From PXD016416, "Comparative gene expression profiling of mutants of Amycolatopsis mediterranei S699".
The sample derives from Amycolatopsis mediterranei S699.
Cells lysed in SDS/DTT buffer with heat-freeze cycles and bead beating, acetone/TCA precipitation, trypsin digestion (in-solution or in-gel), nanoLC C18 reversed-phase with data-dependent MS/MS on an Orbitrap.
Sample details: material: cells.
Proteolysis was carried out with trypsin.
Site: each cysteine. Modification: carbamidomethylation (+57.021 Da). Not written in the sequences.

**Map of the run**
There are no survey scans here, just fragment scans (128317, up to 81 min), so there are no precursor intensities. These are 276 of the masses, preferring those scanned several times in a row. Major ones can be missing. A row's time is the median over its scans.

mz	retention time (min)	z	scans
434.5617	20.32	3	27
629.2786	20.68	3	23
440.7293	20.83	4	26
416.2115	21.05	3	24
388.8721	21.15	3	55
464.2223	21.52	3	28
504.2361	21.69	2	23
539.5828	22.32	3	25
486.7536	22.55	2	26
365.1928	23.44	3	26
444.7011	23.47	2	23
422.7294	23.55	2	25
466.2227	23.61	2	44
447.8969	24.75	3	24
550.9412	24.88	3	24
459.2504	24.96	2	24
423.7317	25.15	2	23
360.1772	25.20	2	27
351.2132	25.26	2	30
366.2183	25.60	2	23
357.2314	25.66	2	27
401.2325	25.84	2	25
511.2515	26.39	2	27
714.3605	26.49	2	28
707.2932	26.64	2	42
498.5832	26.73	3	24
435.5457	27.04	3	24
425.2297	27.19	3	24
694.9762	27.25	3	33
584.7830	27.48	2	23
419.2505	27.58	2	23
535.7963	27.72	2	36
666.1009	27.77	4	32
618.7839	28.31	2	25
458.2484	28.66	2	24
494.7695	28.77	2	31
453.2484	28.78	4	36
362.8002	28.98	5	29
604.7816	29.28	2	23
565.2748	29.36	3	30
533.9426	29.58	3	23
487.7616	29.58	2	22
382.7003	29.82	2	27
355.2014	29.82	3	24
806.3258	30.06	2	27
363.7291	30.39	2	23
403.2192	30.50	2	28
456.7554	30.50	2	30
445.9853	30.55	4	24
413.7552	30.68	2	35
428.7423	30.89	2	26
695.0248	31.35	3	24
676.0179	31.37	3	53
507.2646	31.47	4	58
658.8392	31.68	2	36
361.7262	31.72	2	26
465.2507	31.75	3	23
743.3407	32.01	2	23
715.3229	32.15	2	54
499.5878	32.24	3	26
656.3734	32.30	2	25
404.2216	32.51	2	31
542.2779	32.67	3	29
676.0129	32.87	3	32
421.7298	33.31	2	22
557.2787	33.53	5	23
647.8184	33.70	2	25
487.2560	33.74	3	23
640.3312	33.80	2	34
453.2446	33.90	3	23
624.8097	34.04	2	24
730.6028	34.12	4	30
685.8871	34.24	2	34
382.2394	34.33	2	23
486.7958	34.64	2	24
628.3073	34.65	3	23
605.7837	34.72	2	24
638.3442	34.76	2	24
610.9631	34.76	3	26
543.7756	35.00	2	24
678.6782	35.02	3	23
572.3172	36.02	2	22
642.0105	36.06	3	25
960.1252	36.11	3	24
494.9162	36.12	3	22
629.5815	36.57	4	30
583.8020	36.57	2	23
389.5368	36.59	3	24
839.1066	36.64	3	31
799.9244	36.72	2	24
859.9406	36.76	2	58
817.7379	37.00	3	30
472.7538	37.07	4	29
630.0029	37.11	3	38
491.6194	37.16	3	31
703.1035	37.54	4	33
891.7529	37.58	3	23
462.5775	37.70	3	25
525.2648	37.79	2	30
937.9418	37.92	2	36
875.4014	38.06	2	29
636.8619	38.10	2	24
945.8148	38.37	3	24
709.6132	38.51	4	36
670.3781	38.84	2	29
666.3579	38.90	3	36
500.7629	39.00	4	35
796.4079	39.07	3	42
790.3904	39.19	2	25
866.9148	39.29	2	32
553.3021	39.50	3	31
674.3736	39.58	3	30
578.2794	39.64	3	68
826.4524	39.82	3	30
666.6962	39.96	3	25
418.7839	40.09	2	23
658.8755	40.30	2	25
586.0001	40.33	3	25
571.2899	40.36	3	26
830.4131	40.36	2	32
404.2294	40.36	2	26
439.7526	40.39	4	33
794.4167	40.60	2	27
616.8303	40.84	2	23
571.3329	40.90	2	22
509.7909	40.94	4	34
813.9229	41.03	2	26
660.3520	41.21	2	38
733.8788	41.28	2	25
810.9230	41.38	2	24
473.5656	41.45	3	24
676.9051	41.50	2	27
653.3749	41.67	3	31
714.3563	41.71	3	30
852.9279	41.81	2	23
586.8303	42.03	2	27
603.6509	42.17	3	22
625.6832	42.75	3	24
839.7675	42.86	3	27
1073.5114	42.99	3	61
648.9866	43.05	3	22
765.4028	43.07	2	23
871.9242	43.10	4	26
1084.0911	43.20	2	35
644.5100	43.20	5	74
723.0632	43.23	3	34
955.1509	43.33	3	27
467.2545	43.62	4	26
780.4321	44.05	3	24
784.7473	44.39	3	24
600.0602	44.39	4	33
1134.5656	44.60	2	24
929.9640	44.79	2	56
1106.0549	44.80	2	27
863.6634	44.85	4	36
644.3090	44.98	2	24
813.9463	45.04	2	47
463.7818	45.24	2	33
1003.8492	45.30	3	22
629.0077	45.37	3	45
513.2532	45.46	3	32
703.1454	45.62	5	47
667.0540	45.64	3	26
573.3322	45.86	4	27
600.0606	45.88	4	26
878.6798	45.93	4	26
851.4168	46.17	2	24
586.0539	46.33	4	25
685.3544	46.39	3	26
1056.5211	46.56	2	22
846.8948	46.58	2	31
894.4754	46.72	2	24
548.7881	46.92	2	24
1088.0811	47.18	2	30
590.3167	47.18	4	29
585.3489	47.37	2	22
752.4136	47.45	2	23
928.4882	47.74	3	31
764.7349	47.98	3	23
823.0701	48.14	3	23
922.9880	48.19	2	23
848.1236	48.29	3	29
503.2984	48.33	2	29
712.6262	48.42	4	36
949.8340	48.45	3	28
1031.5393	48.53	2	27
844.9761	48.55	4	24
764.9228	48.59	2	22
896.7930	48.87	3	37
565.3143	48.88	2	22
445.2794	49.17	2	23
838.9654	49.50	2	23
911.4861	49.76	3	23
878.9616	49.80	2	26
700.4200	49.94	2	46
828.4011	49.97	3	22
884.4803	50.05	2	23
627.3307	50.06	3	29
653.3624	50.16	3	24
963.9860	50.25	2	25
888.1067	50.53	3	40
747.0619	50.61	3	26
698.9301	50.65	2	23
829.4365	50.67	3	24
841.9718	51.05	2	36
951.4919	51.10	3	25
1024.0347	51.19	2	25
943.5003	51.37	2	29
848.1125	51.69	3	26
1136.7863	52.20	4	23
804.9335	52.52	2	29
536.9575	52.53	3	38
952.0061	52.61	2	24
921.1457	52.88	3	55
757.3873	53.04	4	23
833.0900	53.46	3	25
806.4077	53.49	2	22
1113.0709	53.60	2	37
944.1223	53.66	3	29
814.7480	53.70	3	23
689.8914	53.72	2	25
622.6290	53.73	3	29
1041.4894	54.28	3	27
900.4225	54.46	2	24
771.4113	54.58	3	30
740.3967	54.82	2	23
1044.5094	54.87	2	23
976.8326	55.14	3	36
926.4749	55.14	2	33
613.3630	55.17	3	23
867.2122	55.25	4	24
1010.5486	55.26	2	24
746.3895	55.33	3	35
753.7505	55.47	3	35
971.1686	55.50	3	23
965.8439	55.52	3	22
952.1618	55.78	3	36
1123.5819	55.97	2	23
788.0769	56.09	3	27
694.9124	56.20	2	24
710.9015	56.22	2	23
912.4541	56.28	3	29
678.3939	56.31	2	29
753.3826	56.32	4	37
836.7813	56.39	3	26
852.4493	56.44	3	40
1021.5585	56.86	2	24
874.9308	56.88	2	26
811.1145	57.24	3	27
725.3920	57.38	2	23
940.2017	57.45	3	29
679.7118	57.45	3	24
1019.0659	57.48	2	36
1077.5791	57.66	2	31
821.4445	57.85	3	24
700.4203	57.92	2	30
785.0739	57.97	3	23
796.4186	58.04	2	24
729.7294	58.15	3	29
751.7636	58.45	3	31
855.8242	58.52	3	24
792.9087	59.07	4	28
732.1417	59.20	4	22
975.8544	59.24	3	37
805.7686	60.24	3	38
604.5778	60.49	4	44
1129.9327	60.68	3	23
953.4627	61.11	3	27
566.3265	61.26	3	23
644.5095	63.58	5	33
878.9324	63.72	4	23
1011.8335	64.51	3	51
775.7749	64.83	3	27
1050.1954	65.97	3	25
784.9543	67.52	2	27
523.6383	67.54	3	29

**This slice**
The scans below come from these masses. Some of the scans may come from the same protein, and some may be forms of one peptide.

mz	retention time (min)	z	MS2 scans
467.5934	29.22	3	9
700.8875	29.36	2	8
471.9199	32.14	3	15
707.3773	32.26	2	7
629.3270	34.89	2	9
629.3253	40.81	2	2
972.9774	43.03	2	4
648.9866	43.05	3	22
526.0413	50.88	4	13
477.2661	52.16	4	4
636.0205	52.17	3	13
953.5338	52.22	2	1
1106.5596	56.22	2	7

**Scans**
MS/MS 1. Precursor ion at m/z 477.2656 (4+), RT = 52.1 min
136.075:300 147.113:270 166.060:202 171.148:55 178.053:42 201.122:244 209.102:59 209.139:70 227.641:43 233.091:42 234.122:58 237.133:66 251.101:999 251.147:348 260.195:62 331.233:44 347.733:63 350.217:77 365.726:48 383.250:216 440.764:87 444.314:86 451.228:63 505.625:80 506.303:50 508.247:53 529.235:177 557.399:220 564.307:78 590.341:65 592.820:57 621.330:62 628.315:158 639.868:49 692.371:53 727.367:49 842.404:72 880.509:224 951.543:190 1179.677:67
Best match: DYIHVVDLADAHLLALK
Confidence: firm, 99%
Source protein: UDP-glucose 4-epimerase (RAM_12280, A0A9R0U7S7)
Assigned peaks:
m/z 136.08: Imm-Y
m/z 147.11: y1
m/z 209.10: int. AH
m/z 209.14: int. HV-CO
m/z 237.13: int. HV
m/z 251.10: a2
m/z 251.15: int. IH
m/z 260.20: y2
m/z 331.23: y3
m/z 347.73: y6^2
m/z 350.22: int. IHV
m/z 383.25: y7^2
m/z 440.76: y8^2
m/z 444.31: y4
m/z 451.23: int. HVVD
m/z 505.63: y14^3
m/z 529.24: b4
m/z 557.40: y5
m/z 590.34: y11^2
m/z 628.32: b5
m/z 639.87: y12^2
m/z 727.37: b6
m/z 842.40: b7
m/z 880.51: y8
m/z 951.54: y9
m/z 1179.68: y11

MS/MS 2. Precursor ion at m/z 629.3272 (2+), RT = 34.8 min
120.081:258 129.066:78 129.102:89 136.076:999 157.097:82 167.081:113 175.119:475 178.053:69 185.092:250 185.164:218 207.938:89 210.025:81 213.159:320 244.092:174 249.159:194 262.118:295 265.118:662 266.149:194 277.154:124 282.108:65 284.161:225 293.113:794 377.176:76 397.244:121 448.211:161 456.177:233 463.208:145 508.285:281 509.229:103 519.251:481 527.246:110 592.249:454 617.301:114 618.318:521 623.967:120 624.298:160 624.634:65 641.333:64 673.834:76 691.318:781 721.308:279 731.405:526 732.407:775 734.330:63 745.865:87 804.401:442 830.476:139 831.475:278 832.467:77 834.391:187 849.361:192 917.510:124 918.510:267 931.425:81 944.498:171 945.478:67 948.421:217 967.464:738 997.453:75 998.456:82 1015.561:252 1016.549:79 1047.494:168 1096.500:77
Best match: AGDPSVLVAASDR
Confidence: firm, 99%
Source protein: UDP-glucose 4-epimerase (RAM_12280, A0A9R0U7S7)
Assigned peaks:
m/z 129.07: b2
m/z 175.12: y1
m/z 244.09: b3
m/z 377.18: y3
m/z 448.21: y4
m/z 509.23: b6-H2O
m/z 519.25: y5
m/z 527.25: b6
m/z 618.32: y6
m/z 731.41: y7
m/z 830.48: y8
m/z 917.51: y9

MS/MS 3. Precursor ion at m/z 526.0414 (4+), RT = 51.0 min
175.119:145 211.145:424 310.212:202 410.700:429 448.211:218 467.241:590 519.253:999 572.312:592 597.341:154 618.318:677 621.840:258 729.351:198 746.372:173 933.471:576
Best match: HTTETHLIPLVLQVATGDR
Confidence: firm, 99%
Source protein: UDP-glucose 4-epimerase (RAM_12280, A0A9R0U7S7)
Assigned peaks:
m/z 175.12: y1
m/z 211.15: int. IP
m/z 310.21: int. PLV
m/z 410.70: b7^2
m/z 448.21: y4
m/z 467.24: b8^2
m/z 519.25: y5
m/z 572.31: b10^2
m/z 618.32: y6
m/z 621.84: b11^2
m/z 729.35: y7-NH3
m/z 746.37: y7
m/z 933.47: b8

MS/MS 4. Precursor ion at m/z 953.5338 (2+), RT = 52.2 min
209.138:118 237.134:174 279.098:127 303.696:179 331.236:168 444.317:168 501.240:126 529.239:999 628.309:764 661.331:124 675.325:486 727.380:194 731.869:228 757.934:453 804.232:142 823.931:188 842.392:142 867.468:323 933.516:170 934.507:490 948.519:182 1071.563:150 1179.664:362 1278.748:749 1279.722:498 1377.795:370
Same neutral mass as scan 1, in a different charge state and at about the same time. Recurring here: scan 1's b4, b5, b6, b7, y3, y4 and y11.
Best match: DYIHVVDLADAHLLALK
Confidence: good, 90%
Source protein: UDP-glucose 4-epimerase (RAM_12280, A0A9R0U7S7)
Assigned peaks:
m/z 209.14: int. HV-CO
m/z 237.13: int. HV
m/z 279.10: b2
m/z 331.24: y3
m/z 444.32: y4
m/z 529.24: b4
m/z 628.31: b5
m/z 675.33: b12^2
m/z 727.38: b6
m/z 731.87: b13^2
m/z 757.93: y14^2
m/z 823.93: b15^2
m/z 842.39: b7
m/z 1179.66: y11
m/z 1278.75: y12
m/z 1377.80: y13

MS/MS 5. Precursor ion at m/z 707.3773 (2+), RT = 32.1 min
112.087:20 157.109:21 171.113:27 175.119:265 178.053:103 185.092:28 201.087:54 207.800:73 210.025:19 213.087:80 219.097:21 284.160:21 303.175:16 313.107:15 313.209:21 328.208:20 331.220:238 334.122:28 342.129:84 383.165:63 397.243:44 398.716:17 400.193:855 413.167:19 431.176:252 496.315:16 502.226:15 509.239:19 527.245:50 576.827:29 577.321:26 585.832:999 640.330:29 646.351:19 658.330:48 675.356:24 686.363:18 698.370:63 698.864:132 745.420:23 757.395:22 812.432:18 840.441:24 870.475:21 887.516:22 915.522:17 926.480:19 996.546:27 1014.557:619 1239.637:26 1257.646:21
Best match: RAGDPSVLVAASDR
Confidence: good, 90%
Source protein: UDP-glucose 4-epimerase (RAM_12280, A0A9R0U7S7)
Assigned peaks:
m/z 112.09: Imm-R-NH3
m/z 157.11: y1-H2O
m/z 171.11: int. VA
m/z 175.12: y1
m/z 185.09: int. PS
m/z 213.09: int. DP
m/z 284.16: int. PSV
m/z 383.17: b4-NH3
m/z 397.24: int. PSVL
m/z 398.72: b8^2
m/z 400.19: b4
m/z 496.32: int. PSVLV
m/z 502.23: y5-NH3
m/z 698.37: p-H2O^2
m/z 698.86: p-NH3^2
m/z 996.55: y10-H2O
m/z 1014.56: y10
m/z 1239.64: b13
m/z 1257.65: y13

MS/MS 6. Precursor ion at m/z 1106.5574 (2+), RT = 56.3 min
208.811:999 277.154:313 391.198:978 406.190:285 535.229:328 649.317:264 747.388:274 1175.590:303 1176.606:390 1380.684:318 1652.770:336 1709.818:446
Best match: IYNLGNGTGFSVLEVIEACR
Confidence: good, 90%
Source protein: UDP-glucose 4-epimerase (RAM_12280, A0A9R0U7S7)
Assigned peaks:
m/z 277.15: b2
m/z 391.20: b3
m/z 406.19: y3
m/z 535.23: y4
m/z 747.39: y6
m/z 1175.59: y10

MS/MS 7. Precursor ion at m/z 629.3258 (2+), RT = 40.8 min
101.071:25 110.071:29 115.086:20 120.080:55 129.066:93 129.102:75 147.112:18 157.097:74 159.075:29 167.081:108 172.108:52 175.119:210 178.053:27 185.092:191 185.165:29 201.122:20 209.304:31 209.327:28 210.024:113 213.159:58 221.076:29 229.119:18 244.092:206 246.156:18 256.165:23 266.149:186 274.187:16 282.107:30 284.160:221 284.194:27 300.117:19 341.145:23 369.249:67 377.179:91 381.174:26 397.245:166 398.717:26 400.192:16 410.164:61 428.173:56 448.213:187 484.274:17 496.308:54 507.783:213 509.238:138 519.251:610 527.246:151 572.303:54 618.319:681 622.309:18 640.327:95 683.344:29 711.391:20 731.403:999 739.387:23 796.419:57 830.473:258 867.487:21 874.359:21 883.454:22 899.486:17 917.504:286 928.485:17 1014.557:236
Same precursor as scan 2, but 6 min later. The peaks in common include that scan's y1, y3, y4, y5, y6, y7, y8 and y9.
Best match: AGDPSVLVAASDR
Confidence: firm, 99%
Source protein: UDP-glucose 4-epimerase (RAM_12280, A0A9R0U7S7)
Assigned peaks:
m/z 101.07: a2
m/z 129.07: b2
m/z 157.10: int. PS-CO
m/z 159.08: int. AS
m/z 167.08: int. PS-H2O
m/z 175.12: y1
m/z 185.09: int. PS
m/z 185.17: int. VL-CO
m/z 213.16: int. VL
m/z 244.09: b3
m/z 266.15: int. PSV-H2O
m/z 282.11: int. DPS-H2O
m/z 284.16: int. PSV
m/z 284.19: int. LVA
m/z 300.12: int. DPS
m/z 341.15: b4
m/z 377.18: y3
m/z 397.25: int. PSVL
m/z 410.16: b5-H2O
m/z 428.17: b5
m/z 448.21: y4
m/z 507.78: y10^2
m/z 509.24: b6-H2O
m/z 519.25: y5
m/z 527.25: b6
m/z 618.32: y6
m/z 640.33: b7
m/z 731.40: y7
m/z 830.47: y8
m/z 899.49: y9-H2O
m/z 917.50: y9
m/z 1014.56: y10

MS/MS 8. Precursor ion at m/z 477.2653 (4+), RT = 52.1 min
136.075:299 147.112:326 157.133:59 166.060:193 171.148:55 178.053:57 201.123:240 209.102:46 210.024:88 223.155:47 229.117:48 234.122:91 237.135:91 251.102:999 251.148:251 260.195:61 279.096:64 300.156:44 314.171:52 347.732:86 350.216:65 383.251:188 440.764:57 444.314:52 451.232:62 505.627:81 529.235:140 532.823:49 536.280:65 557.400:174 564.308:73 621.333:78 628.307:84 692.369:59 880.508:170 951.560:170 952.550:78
Same precursor as scan 1 and at about the same time. Recurring here: that scan's y2, y4, y5, y6^2, y7^2, y8^2, y9 and y14^3.
Best match: DYIHVVDLADAHLLALK
Confidence: firm, 99%
Source protein: UDP-glucose 4-epimerase (RAM_12280, A0A9R0U7S7)
Assigned peaks:
m/z 136.08: Imm-Y
m/z 147.11: y1
m/z 201.12: int. DL-CO
m/z 209.10: int. AH
m/z 223.16: int. IH-CO
m/z 229.12: int. DL
m/z 237.14: int. HV
m/z 251.10: a2
m/z 251.15: int. IH
m/z 260.20: y2
m/z 279.10: b2
m/z 300.16: int. DLA
m/z 314.17: int. VVD
m/z 347.73: y6^2
m/z 350.22: int. IHV
m/z 383.25: y7^2
m/z 440.76: y8^2
m/z 444.31: y4
m/z 505.63: y14^3
m/z 529.24: b4
m/z 532.82: y10^2
m/z 557.40: y5
m/z 628.31: b5
m/z 951.56: y9

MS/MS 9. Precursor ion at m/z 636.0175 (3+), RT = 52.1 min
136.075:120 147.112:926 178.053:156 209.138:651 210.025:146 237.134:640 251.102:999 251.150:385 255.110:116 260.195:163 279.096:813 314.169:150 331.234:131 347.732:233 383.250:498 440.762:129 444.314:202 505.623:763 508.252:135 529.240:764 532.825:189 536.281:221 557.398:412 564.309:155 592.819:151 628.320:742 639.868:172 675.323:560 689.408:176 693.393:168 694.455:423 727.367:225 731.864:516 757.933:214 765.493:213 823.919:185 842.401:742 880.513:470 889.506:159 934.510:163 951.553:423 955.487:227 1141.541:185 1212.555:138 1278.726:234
Same neutral mass as scan 8, in a different charge state and at about the same time. Shared peaks include that scan's y4, y5, y6^2, y7^2, y8^2, y9, y10^2 and y14^3.
Best match: DYIHVVDLADAHLLALK
Confidence: firm, 99%
Source protein: UDP-glucose 4-epimerase (RAM_12280, A0A9R0U7S7)
Assigned peaks:
m/z 136.08: Imm-Y
m/z 147.11: y1
m/z 209.14: int. HV-CO
m/z 237.13: int. HV
m/z 251.10: a2
m/z 251.15: int. IH
m/z 260.20: y2
m/z 279.10: b2
m/z 314.17: int. VVD
m/z 331.23: y3
m/z 347.73: y6^2
m/z 383.25: y7^2
m/z 440.76: y8^2
m/z 444.31: y4
m/z 505.62: y14^3
m/z 529.24: b4
m/z 532.83: y10^2
m/z 557.40: y5
m/z 639.87: y12^2
m/z 675.32: b12^2
m/z 689.41: y13^2
m/z 694.46: y6
m/z 727.37: b6
m/z 731.86: b13^2
m/z 757.93: y14^2
m/z 765.49: y7
m/z 823.92: b15^2
m/z 842.40: b7
m/z 880.51: y8
m/z 951.55: y9
m/z 955.49: b8
m/z 1141.54: b10
m/z 1278.73: y12

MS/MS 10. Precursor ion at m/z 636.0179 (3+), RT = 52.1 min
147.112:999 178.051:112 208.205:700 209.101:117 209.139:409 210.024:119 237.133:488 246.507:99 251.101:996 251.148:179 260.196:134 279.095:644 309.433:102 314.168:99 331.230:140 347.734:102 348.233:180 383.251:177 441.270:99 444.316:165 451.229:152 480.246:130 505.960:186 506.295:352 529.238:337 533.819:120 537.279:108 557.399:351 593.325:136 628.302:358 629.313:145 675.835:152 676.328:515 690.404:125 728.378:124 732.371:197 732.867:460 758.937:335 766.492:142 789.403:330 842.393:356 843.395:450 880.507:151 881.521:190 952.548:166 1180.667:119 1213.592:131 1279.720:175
Same neutral mass as scan 8, in a different charge state and at about the same time. The peaks in common include that scan's b4, b5, y1, y2, y4, y5, y6^2 and y7^2.
Best match: DYIHVVDLADAHLLALK
Confidence: firm, 99%
Source protein: UDP-glucose 4-epimerase (RAM_12280, A0A9R0U7S7)
Assigned peaks:
m/z 147.11: y1
m/z 251.10: a2
m/z 260.20: y2
m/z 279.10: b2
m/z 314.17: int. VVD
m/z 331.23: y3
m/z 347.73: y6^2
m/z 383.25: y7^2
m/z 444.32: y4
m/z 451.23: int. HVVD
m/z 529.24: b4
m/z 557.40: y5
m/z 628.30: b5
m/z 842.39: b7
m/z 880.51: y8

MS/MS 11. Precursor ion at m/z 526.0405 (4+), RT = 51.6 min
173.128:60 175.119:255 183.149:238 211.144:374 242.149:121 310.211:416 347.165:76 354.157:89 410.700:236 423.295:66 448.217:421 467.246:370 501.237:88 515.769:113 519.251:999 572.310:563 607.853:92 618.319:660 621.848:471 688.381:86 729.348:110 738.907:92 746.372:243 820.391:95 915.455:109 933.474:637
Same precursor as scan 3. Shared peaks include that scan's b8^2, b10^2, b11^2, y1, y4, y5, y6 and y7.
Best match: HTTETHLIPLVLQVATGDR
Confidence: firm, 99%
Source protein: UDP-glucose 4-epimerase (RAM_12280, A0A9R0U7S7)
Assigned peaks:
m/z 175.12: y1
m/z 183.15: int. IP-CO
m/z 211.14: int. IP
m/z 242.15: int. LQ
m/z 310.21: int. PLV
m/z 347.17: y3
m/z 354.16: b6^2
m/z 410.70: b7^2
m/z 423.30: int. IPLV
m/z 448.22: y4
m/z 467.25: b8^2
m/z 501.24: y5-H2O
m/z 515.77: b9^2
m/z 519.25: y5
m/z 572.31: b10^2
m/z 618.32: y6
m/z 621.85: b11^2
m/z 729.35: y7-NH3
m/z 746.37: y7
m/z 820.39: b7
m/z 915.46: b8-H2O
m/z 933.47: b8

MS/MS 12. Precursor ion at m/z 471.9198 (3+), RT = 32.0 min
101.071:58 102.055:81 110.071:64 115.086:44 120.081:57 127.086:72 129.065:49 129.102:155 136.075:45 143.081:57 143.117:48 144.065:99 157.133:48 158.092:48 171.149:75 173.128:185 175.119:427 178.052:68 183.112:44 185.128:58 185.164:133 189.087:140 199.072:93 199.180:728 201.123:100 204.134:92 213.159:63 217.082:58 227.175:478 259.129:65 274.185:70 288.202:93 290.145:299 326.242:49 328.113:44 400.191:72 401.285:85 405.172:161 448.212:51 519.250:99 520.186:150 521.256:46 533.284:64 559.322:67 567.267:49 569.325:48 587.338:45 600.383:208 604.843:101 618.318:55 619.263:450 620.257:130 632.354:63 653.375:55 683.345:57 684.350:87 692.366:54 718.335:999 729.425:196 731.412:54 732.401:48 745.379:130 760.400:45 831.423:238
Compared with scan 2, this peptide measures about 156.10 Da heavier. Shared peaks include scan 2's y1, y4, y5 and y6. Shifted by that mass: that scan's b3 to 400.19 (b4 here), b6 to 683.35 (b7 here).
Best match: RAGDPSVLVAASDR
Confidence: good, 90%
Source protein: UDP-glucose 4-epimerase (RAM_12280, A0A9R0U7S7)
Assigned peaks:
m/z 158.09: y1-NH3
m/z 175.12: y1
m/z 290.15: y2
m/z 400.19: b4
m/z 448.21: y4
m/z 519.25: y5
m/z 618.32: y6
m/z 683.35: b7

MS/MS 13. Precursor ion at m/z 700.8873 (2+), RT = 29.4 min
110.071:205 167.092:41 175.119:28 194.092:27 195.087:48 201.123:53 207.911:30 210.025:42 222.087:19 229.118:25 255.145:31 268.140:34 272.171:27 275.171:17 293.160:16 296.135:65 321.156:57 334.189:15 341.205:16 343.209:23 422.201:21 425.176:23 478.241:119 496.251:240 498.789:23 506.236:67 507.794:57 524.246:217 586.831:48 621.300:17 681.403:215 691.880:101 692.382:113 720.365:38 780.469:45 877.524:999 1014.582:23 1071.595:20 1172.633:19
Best match: EVTGHPVPAAVAPR
Confidence: firm, 99%
Source protein: UDP-glucose 4-epimerase (RAM_12280, A0A9R0U7S7)
Assigned peaks:
m/z 110.07: Imm-H
m/z 167.09: int. GH-CO
m/z 175.12: y1
m/z 195.09: int. GH
m/z 201.12: a2
m/z 229.12: b2
m/z 255.15: y2-NH3
m/z 272.17: y2
m/z 296.14: int. TGH
m/z 334.19: int. HPV
m/z 341.21: y7^2
m/z 343.21: y3
m/z 496.25: a5
m/z 506.24: b5-H2O
m/z 507.79: y10^2
m/z 524.25: b5
m/z 586.83: y12^2
m/z 621.30: b6
m/z 681.40: y7
m/z 691.88: p-H2O^2
m/z 692.38: p-H2O^2 isotope
m/z 720.37: b7
m/z 780.47: y8
m/z 877.52: y9
m/z 1014.58: y10
m/z 1071.60: y11

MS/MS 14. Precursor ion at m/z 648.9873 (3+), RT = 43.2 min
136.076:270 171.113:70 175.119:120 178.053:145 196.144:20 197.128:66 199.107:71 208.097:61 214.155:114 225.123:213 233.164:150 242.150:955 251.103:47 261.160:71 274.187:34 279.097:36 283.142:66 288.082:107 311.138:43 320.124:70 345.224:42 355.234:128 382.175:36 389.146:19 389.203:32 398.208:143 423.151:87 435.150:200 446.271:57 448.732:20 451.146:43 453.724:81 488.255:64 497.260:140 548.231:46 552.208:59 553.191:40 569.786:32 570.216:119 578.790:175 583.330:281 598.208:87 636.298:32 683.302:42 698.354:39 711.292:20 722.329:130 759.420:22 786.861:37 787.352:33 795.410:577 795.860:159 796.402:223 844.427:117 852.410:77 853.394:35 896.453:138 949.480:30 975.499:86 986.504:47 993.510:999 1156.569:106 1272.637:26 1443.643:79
Best match: IQIFGDDYPTPDHTAVR
Confidence: firm, 99%
Source protein: UDP-glucose 4-epimerase (RAM_12280, A0A9R0U7S7)
Assigned peaks:
m/z 136.08: Imm-Y
m/z 171.11: int. AV
m/z 175.12: y1
m/z 199.11: int. PT
m/z 214.16: a2
m/z 225.12: b2-NH3
m/z 233.16: int. IF-CO
m/z 242.15: b2
m/z 251.10: int. DY-CO
m/z 261.16: int. IF
m/z 274.19: y2
m/z 279.10: int. DY
m/z 288.08: int. GDD
m/z 320.12: int. FGD
m/z 345.22: y3
m/z 355.23: b3
m/z 389.20: y7-H2O^2
m/z 398.21: y7^2
m/z 435.15: int. FGDD
m/z 446.27: y4
m/z 448.73: y8^2
m/z 451.15: int. GDDY
m/z 488.26: y9-H2O^2
m/z 497.26: y9^2
m/z 569.79: y10-H2O^2
m/z 578.79: y10^2
m/z 583.33: y5
m/z 636.30: y11^2
m/z 698.35: y6
m/z 722.33: y13^2
m/z 786.86: y14-H2O^2
m/z 787.35: y14-NH3^2
m/z 795.41: y7
m/z 795.86: y14^2
m/z 852.41: y15^2
m/z 896.45: y8
m/z 975.50: y9-H2O
m/z 993.51: y9
m/z 1156.57: y10
m/z 1443.64: y13

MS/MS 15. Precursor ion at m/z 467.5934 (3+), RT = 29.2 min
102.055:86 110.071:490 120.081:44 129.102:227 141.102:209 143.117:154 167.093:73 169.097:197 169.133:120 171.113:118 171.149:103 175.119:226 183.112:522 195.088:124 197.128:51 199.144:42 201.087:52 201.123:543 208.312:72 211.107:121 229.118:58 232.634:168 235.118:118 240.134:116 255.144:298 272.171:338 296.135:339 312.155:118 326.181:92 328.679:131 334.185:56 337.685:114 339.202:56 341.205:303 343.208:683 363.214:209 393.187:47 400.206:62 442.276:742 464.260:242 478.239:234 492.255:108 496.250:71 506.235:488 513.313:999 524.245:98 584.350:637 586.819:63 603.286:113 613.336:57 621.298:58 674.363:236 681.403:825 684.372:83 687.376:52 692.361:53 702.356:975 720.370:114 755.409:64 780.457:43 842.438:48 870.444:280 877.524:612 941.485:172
Same neutral mass as scan 13, in a different charge state and at about the same time. Recurring here: that scan's b6, b7, y1, y2, y3, y7, y7^2 and y9.
Best match: EVTGHPVPAAVAPR
Confidence: firm, 99%
Source protein: UDP-glucose 4-epimerase (RAM_12280, A0A9R0U7S7)
Assigned peaks:
m/z 102.06: a1
m/z 110.07: Imm-H
m/z 141.10: int. PA-CO
m/z 143.12: int. AV-CO
m/z 167.09: int. GH-CO
m/z 169.10: int. PA
m/z 169.13: int. PV-CO
m/z 171.11: int. AV
m/z 175.12: y1
m/z 195.09: int. GH
m/z 197.13: int. PV
m/z 201.12: a2
m/z 211.11: b2-H2O
m/z 229.12: b2
m/z 235.12: int. HP
m/z 240.13: int. PAA
m/z 255.14: y2-NH3
m/z 272.17: y2
m/z 296.14: int. TGH
m/z 312.16: b3-H2O
m/z 326.18: y3-NH3
m/z 334.19: int. HPV
m/z 339.20: int. VPAA
m/z 341.21: y7^2
m/z 343.21: y3
m/z 393.19: int. TGHP
m/z 400.21: b8-H2O^2
m/z 442.28: y4
m/z 496.25: a5
m/z 506.24: b5-H2O
m/z 513.31: y5
m/z 524.25: b5
m/z 584.35: y6
m/z 603.29: b6-H2O
m/z 621.30: b6
m/z 681.40: y7
m/z 702.36: b7-H2O
m/z 720.37: b7
m/z 870.44: b9-H2O
m/z 877.52: y9
m/z 941.49: b10-H2O

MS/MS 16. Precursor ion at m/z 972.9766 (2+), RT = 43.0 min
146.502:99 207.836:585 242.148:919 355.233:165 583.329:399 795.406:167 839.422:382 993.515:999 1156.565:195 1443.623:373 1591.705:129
The same neutral mass as scan 14, at another charge and at about the same time. Recurring here: scan 14's b2, b3, y5, y7, y9, y10 and y13.
Best match: IQIFGDDYPTPDHTAVR
Confidence: good, 90%
Source protein: UDP-glucose 4-epimerase (RAM_12280, A0A9R0U7S7)
Assigned peaks:
m/z 242.15: b2
m/z 355.23: b3
m/z 583.33: y5
m/z 795.41: y7
m/z 993.52: y9
m/z 1156.57: y10
m/z 1443.62: y13

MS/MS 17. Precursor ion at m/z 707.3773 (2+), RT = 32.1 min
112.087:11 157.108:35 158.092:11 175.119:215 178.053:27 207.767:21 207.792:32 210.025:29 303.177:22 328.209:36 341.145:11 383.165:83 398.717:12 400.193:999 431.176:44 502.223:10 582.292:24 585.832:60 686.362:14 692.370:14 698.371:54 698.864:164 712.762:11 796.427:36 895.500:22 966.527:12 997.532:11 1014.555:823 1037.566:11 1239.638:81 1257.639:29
Same precursor as scan 5 and at about the same time. The peaks in common include scan 5's b4, b8^2, b13, y1, y10 and y13.
Best match: RAGDPSVLVAASDR
Confidence: firm, 99%
Source protein: UDP-glucose 4-epimerase (RAM_12280, A0A9R0U7S7)
Assigned peaks:
m/z 112.09: Imm-R-NH3
m/z 157.11: y1-H2O
m/z 158.09: y1-NH3
m/z 175.12: y1
m/z 341.15: int. AGDP
m/z 383.17: b4-NH3
m/z 398.72: b8^2
m/z 400.19: b4
m/z 502.22: y5-NH3
m/z 698.37: p-H2O^2
m/z 698.86: p-NH3^2
m/z 796.43: b8
m/z 895.50: b9
m/z 966.53: b10
m/z 997.53: y10-NH3
m/z 1014.56: y10
m/z 1037.57: b11
m/z 1239.64: b13
m/z 1257.64: y13

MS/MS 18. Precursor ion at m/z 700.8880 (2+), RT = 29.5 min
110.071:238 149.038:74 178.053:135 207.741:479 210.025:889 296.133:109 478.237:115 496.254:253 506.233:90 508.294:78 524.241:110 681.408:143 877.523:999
Same precursor as scan 13 and at about the same time. Shared peaks include scan 13's b5, y7 and y9.
Best match: EVTGHPVPAAVAPR
Confidence: tentative, 60%
Source protein: UDP-glucose 4-epimerase (RAM_12280, A0A9R0U7S7), if the peptide is right
Assigned peaks:
m/z 110.07: Imm-H
m/z 296.13: int. TGH
m/z 496.25: a5
m/z 506.23: b5-H2O
m/z 524.24: b5
m/z 681.41: y7
m/z 877.52: y9

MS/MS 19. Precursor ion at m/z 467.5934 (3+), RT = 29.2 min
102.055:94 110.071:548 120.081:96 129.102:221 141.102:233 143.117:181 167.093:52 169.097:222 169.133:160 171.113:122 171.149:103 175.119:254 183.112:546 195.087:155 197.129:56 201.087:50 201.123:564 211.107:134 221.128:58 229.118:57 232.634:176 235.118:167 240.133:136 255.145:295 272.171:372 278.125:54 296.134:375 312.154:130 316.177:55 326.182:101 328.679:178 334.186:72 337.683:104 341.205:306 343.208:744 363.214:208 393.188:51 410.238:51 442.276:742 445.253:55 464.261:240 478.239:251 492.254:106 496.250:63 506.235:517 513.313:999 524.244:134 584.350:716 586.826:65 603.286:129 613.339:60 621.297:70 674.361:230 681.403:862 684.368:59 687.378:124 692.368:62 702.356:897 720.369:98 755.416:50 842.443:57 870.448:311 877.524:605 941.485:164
Same precursor as scan 15 and at about the same time. Recurring here: that scan's y2, y3, y4, y5, y6, y7, y7^2 and y9.
Best match: EVTGHPVPAAVAPR
Confidence: firm, 99%
Source protein: UDP-glucose 4-epimerase (RAM_12280, A0A9R0U7S7)
Assigned peaks:
m/z 102.06: a1
m/z 110.07: Imm-H
m/z 141.10: int. PA-CO
m/z 143.12: int. AV-CO
m/z 167.09: int. GH-CO
m/z 169.10: int. PA
m/z 169.13: int. PV-CO
m/z 171.11: int. AV
m/z 175.12: y1
m/z 195.09: int. GH
m/z 197.13: int. PV
m/z 201.12: a2
m/z 211.11: b2-H2O
m/z 229.12: b2
m/z 235.12: int. HP
m/z 240.13: int. PAA
m/z 255.15: y2-NH3
m/z 272.17: y2
m/z 278.13: int. TGH-H2O
m/z 296.13: int. TGH
m/z 312.15: b3-H2O
m/z 326.18: y3-NH3
m/z 334.19: int. HPV
m/z 341.21: y7^2
m/z 343.21: y3
m/z 393.19: int. TGHP
m/z 410.24: int. PAAVA
m/z 442.28: y4
m/z 496.25: a5
m/z 506.24: b5-H2O
m/z 513.31: y5
m/z 524.24: b5
m/z 584.35: y6
m/z 586.83: y12^2
m/z 603.29: b6-H2O
m/z 621.30: b6
m/z 681.40: y7
m/z 692.37: a7
m/z 702.36: b7-H2O
m/z 720.37: b7
m/z 870.45: b9-H2O
m/z 877.52: y9
m/z 941.49: b10-H2O

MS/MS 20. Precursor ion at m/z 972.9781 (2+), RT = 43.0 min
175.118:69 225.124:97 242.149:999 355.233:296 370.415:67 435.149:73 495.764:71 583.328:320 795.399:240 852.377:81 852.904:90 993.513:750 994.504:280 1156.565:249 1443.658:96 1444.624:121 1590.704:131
Same neutral mass as scan 14, at another charge and at about the same time. Recurring here: that scan's b2, b3, y1, y5, y7, y9, y10 and y13.
Best match: IQIFGDDYPTPDHTAVR
Confidence: firm, 99%
Source protein: UDP-glucose 4-epimerase (RAM_12280, A0A9R0U7S7)
Assigned peaks:
m/z 175.12: y1
m/z 225.12: b2-NH3
m/z 242.15: b2
m/z 355.23: b3
m/z 435.15: int. FGDD
m/z 583.33: y5
m/z 795.40: y7
m/z 993.51: y9
m/z 1156.57: y10
m/z 1443.66: y13
m/z 1590.70: y14

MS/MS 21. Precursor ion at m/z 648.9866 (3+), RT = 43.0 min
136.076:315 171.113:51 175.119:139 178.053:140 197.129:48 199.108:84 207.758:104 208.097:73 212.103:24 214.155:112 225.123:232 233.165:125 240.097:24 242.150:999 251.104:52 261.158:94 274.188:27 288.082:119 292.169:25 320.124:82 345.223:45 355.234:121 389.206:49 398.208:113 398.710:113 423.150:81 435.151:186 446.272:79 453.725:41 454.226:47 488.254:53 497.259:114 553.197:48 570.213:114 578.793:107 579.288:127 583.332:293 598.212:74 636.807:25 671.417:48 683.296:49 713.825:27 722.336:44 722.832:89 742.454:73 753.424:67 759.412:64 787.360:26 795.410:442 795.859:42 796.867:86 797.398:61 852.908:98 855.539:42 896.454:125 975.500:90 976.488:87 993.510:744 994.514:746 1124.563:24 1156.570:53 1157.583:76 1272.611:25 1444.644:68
Same neutral mass as scan 16, at another charge and at about the same time. The peaks in common include scan 16's b2, b3, y5, y7, y9 and y10.
Best match: IQIFGDDYPTPDHTAVR
Confidence: firm, 99%
Source protein: UDP-glucose 4-epimerase (RAM_12280, A0A9R0U7S7)
Assigned peaks:
m/z 136.08: Imm-Y
m/z 171.11: int. AV
m/z 175.12: y1
m/z 199.11: int. PT
m/z 214.16: a2
m/z 225.12: b2-NH3
m/z 233.17: int. IF-CO
m/z 242.15: b2
m/z 261.16: int. IF
m/z 274.19: y2
m/z 288.08: int. GDD
m/z 292.17: y5^2
m/z 320.12: int. FGD
m/z 345.22: y3
m/z 355.23: b3
m/z 389.21: y7-H2O^2
m/z 398.21: y7^2
m/z 398.71: y7^2 isotope
m/z 435.15: int. FGDD
m/z 446.27: y4
m/z 488.25: y9-H2O^2
m/z 497.26: y9^2
m/z 578.79: y10^2
m/z 583.33: y5
m/z 722.34: y13^2
m/z 795.41: y7
m/z 795.86: y14^2
m/z 896.45: y8
m/z 975.50: y9-H2O
m/z 976.49: y9-NH3
m/z 993.51: y9
m/z 994.51: y9 isotope
m/z 1156.57: y10
m/z 1157.58: y10 isotope

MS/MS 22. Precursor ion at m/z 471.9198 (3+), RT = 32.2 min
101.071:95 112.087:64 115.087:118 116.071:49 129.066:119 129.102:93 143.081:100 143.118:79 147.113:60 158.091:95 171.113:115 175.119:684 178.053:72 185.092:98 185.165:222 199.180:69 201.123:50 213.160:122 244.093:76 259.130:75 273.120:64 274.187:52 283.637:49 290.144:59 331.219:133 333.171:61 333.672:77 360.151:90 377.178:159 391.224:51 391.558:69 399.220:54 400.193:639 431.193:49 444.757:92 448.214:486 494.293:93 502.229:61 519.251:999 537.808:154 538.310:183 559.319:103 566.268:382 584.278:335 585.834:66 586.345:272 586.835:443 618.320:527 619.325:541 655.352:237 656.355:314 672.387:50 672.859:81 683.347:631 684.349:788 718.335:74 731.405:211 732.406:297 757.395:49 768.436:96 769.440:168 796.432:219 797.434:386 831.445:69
The same precursor as scan 12 and at about the same time. Recurring here: scan 12's b4, b7, y1, y2, y4, y5 and y6.
Best match: RAGDPSVLVAASDR
Confidence: firm, 99%
Source protein: UDP-glucose 4-epimerase (RAM_12280, A0A9R0U7S7)
Assigned peaks:
m/z 101.07: int. AG-CO
m/z 112.09: Imm-R-NH3
m/z 115.09: int. AA-CO
m/z 129.07: int. AG
m/z 143.08: int. AA
m/z 143.12: int. VA-CO
m/z 158.09: y1-NH3
m/z 171.11: int. VA
m/z 175.12: y1
m/z 185.09: int. PS
m/z 185.17: int. VL-CO
m/z 213.16: int. VL
m/z 244.09: int. AGD
m/z 273.12: y2-NH3
m/z 283.64: b6-H2O^2
m/z 290.14: y2
m/z 333.17: b7-H2O^2
m/z 360.15: y3-NH3
m/z 377.18: y3
m/z 400.19: b4
m/z 431.19: y4-NH3
m/z 448.21: y4
m/z 502.23: y5-NH3
m/z 519.25: y5
m/z 566.27: b6-H2O
m/z 584.28: b6
m/z 618.32: y6
m/z 655.35: a7
m/z 683.35: b7
m/z 731.41: y7
m/z 768.44: a8
m/z 796.43: b8

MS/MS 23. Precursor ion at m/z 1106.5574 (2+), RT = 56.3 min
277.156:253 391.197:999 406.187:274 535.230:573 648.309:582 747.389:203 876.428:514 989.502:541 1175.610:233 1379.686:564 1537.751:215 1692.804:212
Same precursor as scan 6 and at about the same time. The peaks in common include scan 6's b2, b3, y3, y4, y6 and y10.
Best match: IYNLGNGTGFSVLEVIEACR
Confidence: firm, 99%
Source protein: UDP-glucose 4-epimerase (RAM_12280, A0A9R0U7S7)
Assigned peaks:
m/z 277.16: b2
m/z 391.20: b3
m/z 406.19: y3
m/z 535.23: y4
m/z 648.31: y5
m/z 747.39: y6
m/z 876.43: y7
m/z 989.50: y8
m/z 1175.61: y10
m/z 1379.69: y12
m/z 1537.75: y14

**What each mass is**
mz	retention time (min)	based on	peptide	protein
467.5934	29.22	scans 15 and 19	EVTGHPVPAAVAPR	UDP-glucose 4-epimerase (A0A9R0U7S7)
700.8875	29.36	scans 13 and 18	EVTGHPVPAAVAPR	UDP-glucose 4-epimerase (A0A9R0U7S7)
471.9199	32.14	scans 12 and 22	RAGDPSVLVAASDR	UDP-glucose 4-epimerase (A0A9R0U7S7)
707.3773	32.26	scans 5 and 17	RAGDPSVLVAASDR	UDP-glucose 4-epimerase (A0A9R0U7S7)
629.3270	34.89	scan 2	AGDPSVLVAASDR	UDP-glucose 4-epimerase (A0A9R0U7S7)
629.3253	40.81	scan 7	AGDPSVLVAASDR	UDP-glucose 4-epimerase (A0A9R0U7S7)
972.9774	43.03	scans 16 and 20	IQIFGDDYPTPDHTAVR	UDP-glucose 4-epimerase (A0A9R0U7S7)
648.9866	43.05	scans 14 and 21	IQIFGDDYPTPDHTAVR	UDP-glucose 4-epimerase (A0A9R0U7S7)
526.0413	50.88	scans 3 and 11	HTTETHLIPLVLQVATGDR	UDP-glucose 4-epimerase (A0A9R0U7S7)
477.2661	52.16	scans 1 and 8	DYIHVVDLADAHLLALK	UDP-glucose 4-epimerase (A0A9R0U7S7)
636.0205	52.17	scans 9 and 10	DYIHVVDLADAHLLALK	UDP-glucose 4-epimerase (A0A9R0U7S7)
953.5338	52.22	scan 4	DYIHVVDLADAHLLALK	UDP-glucose 4-epimerase (A0A9R0U7S7)
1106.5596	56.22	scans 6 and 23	IYNLGNGTGFSVLEVIEACR	UDP-glucose 4-epimerase (A0A9R0U7S7)

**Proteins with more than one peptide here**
- Scans 1, 2, 3, 4, 5, 6, 7, 8, 9, 10, 11, 12, 13, 14, 15, 16, 17, 19, 20, 21, 22 and 23: 7 peptides of UDP-glucose 4-epimerase (RAM_12280, A0A9R0U7S7). These scans cover residues 186-204, 207-240 and 249-296 of its 326 residues. Scan 18 may belong here too.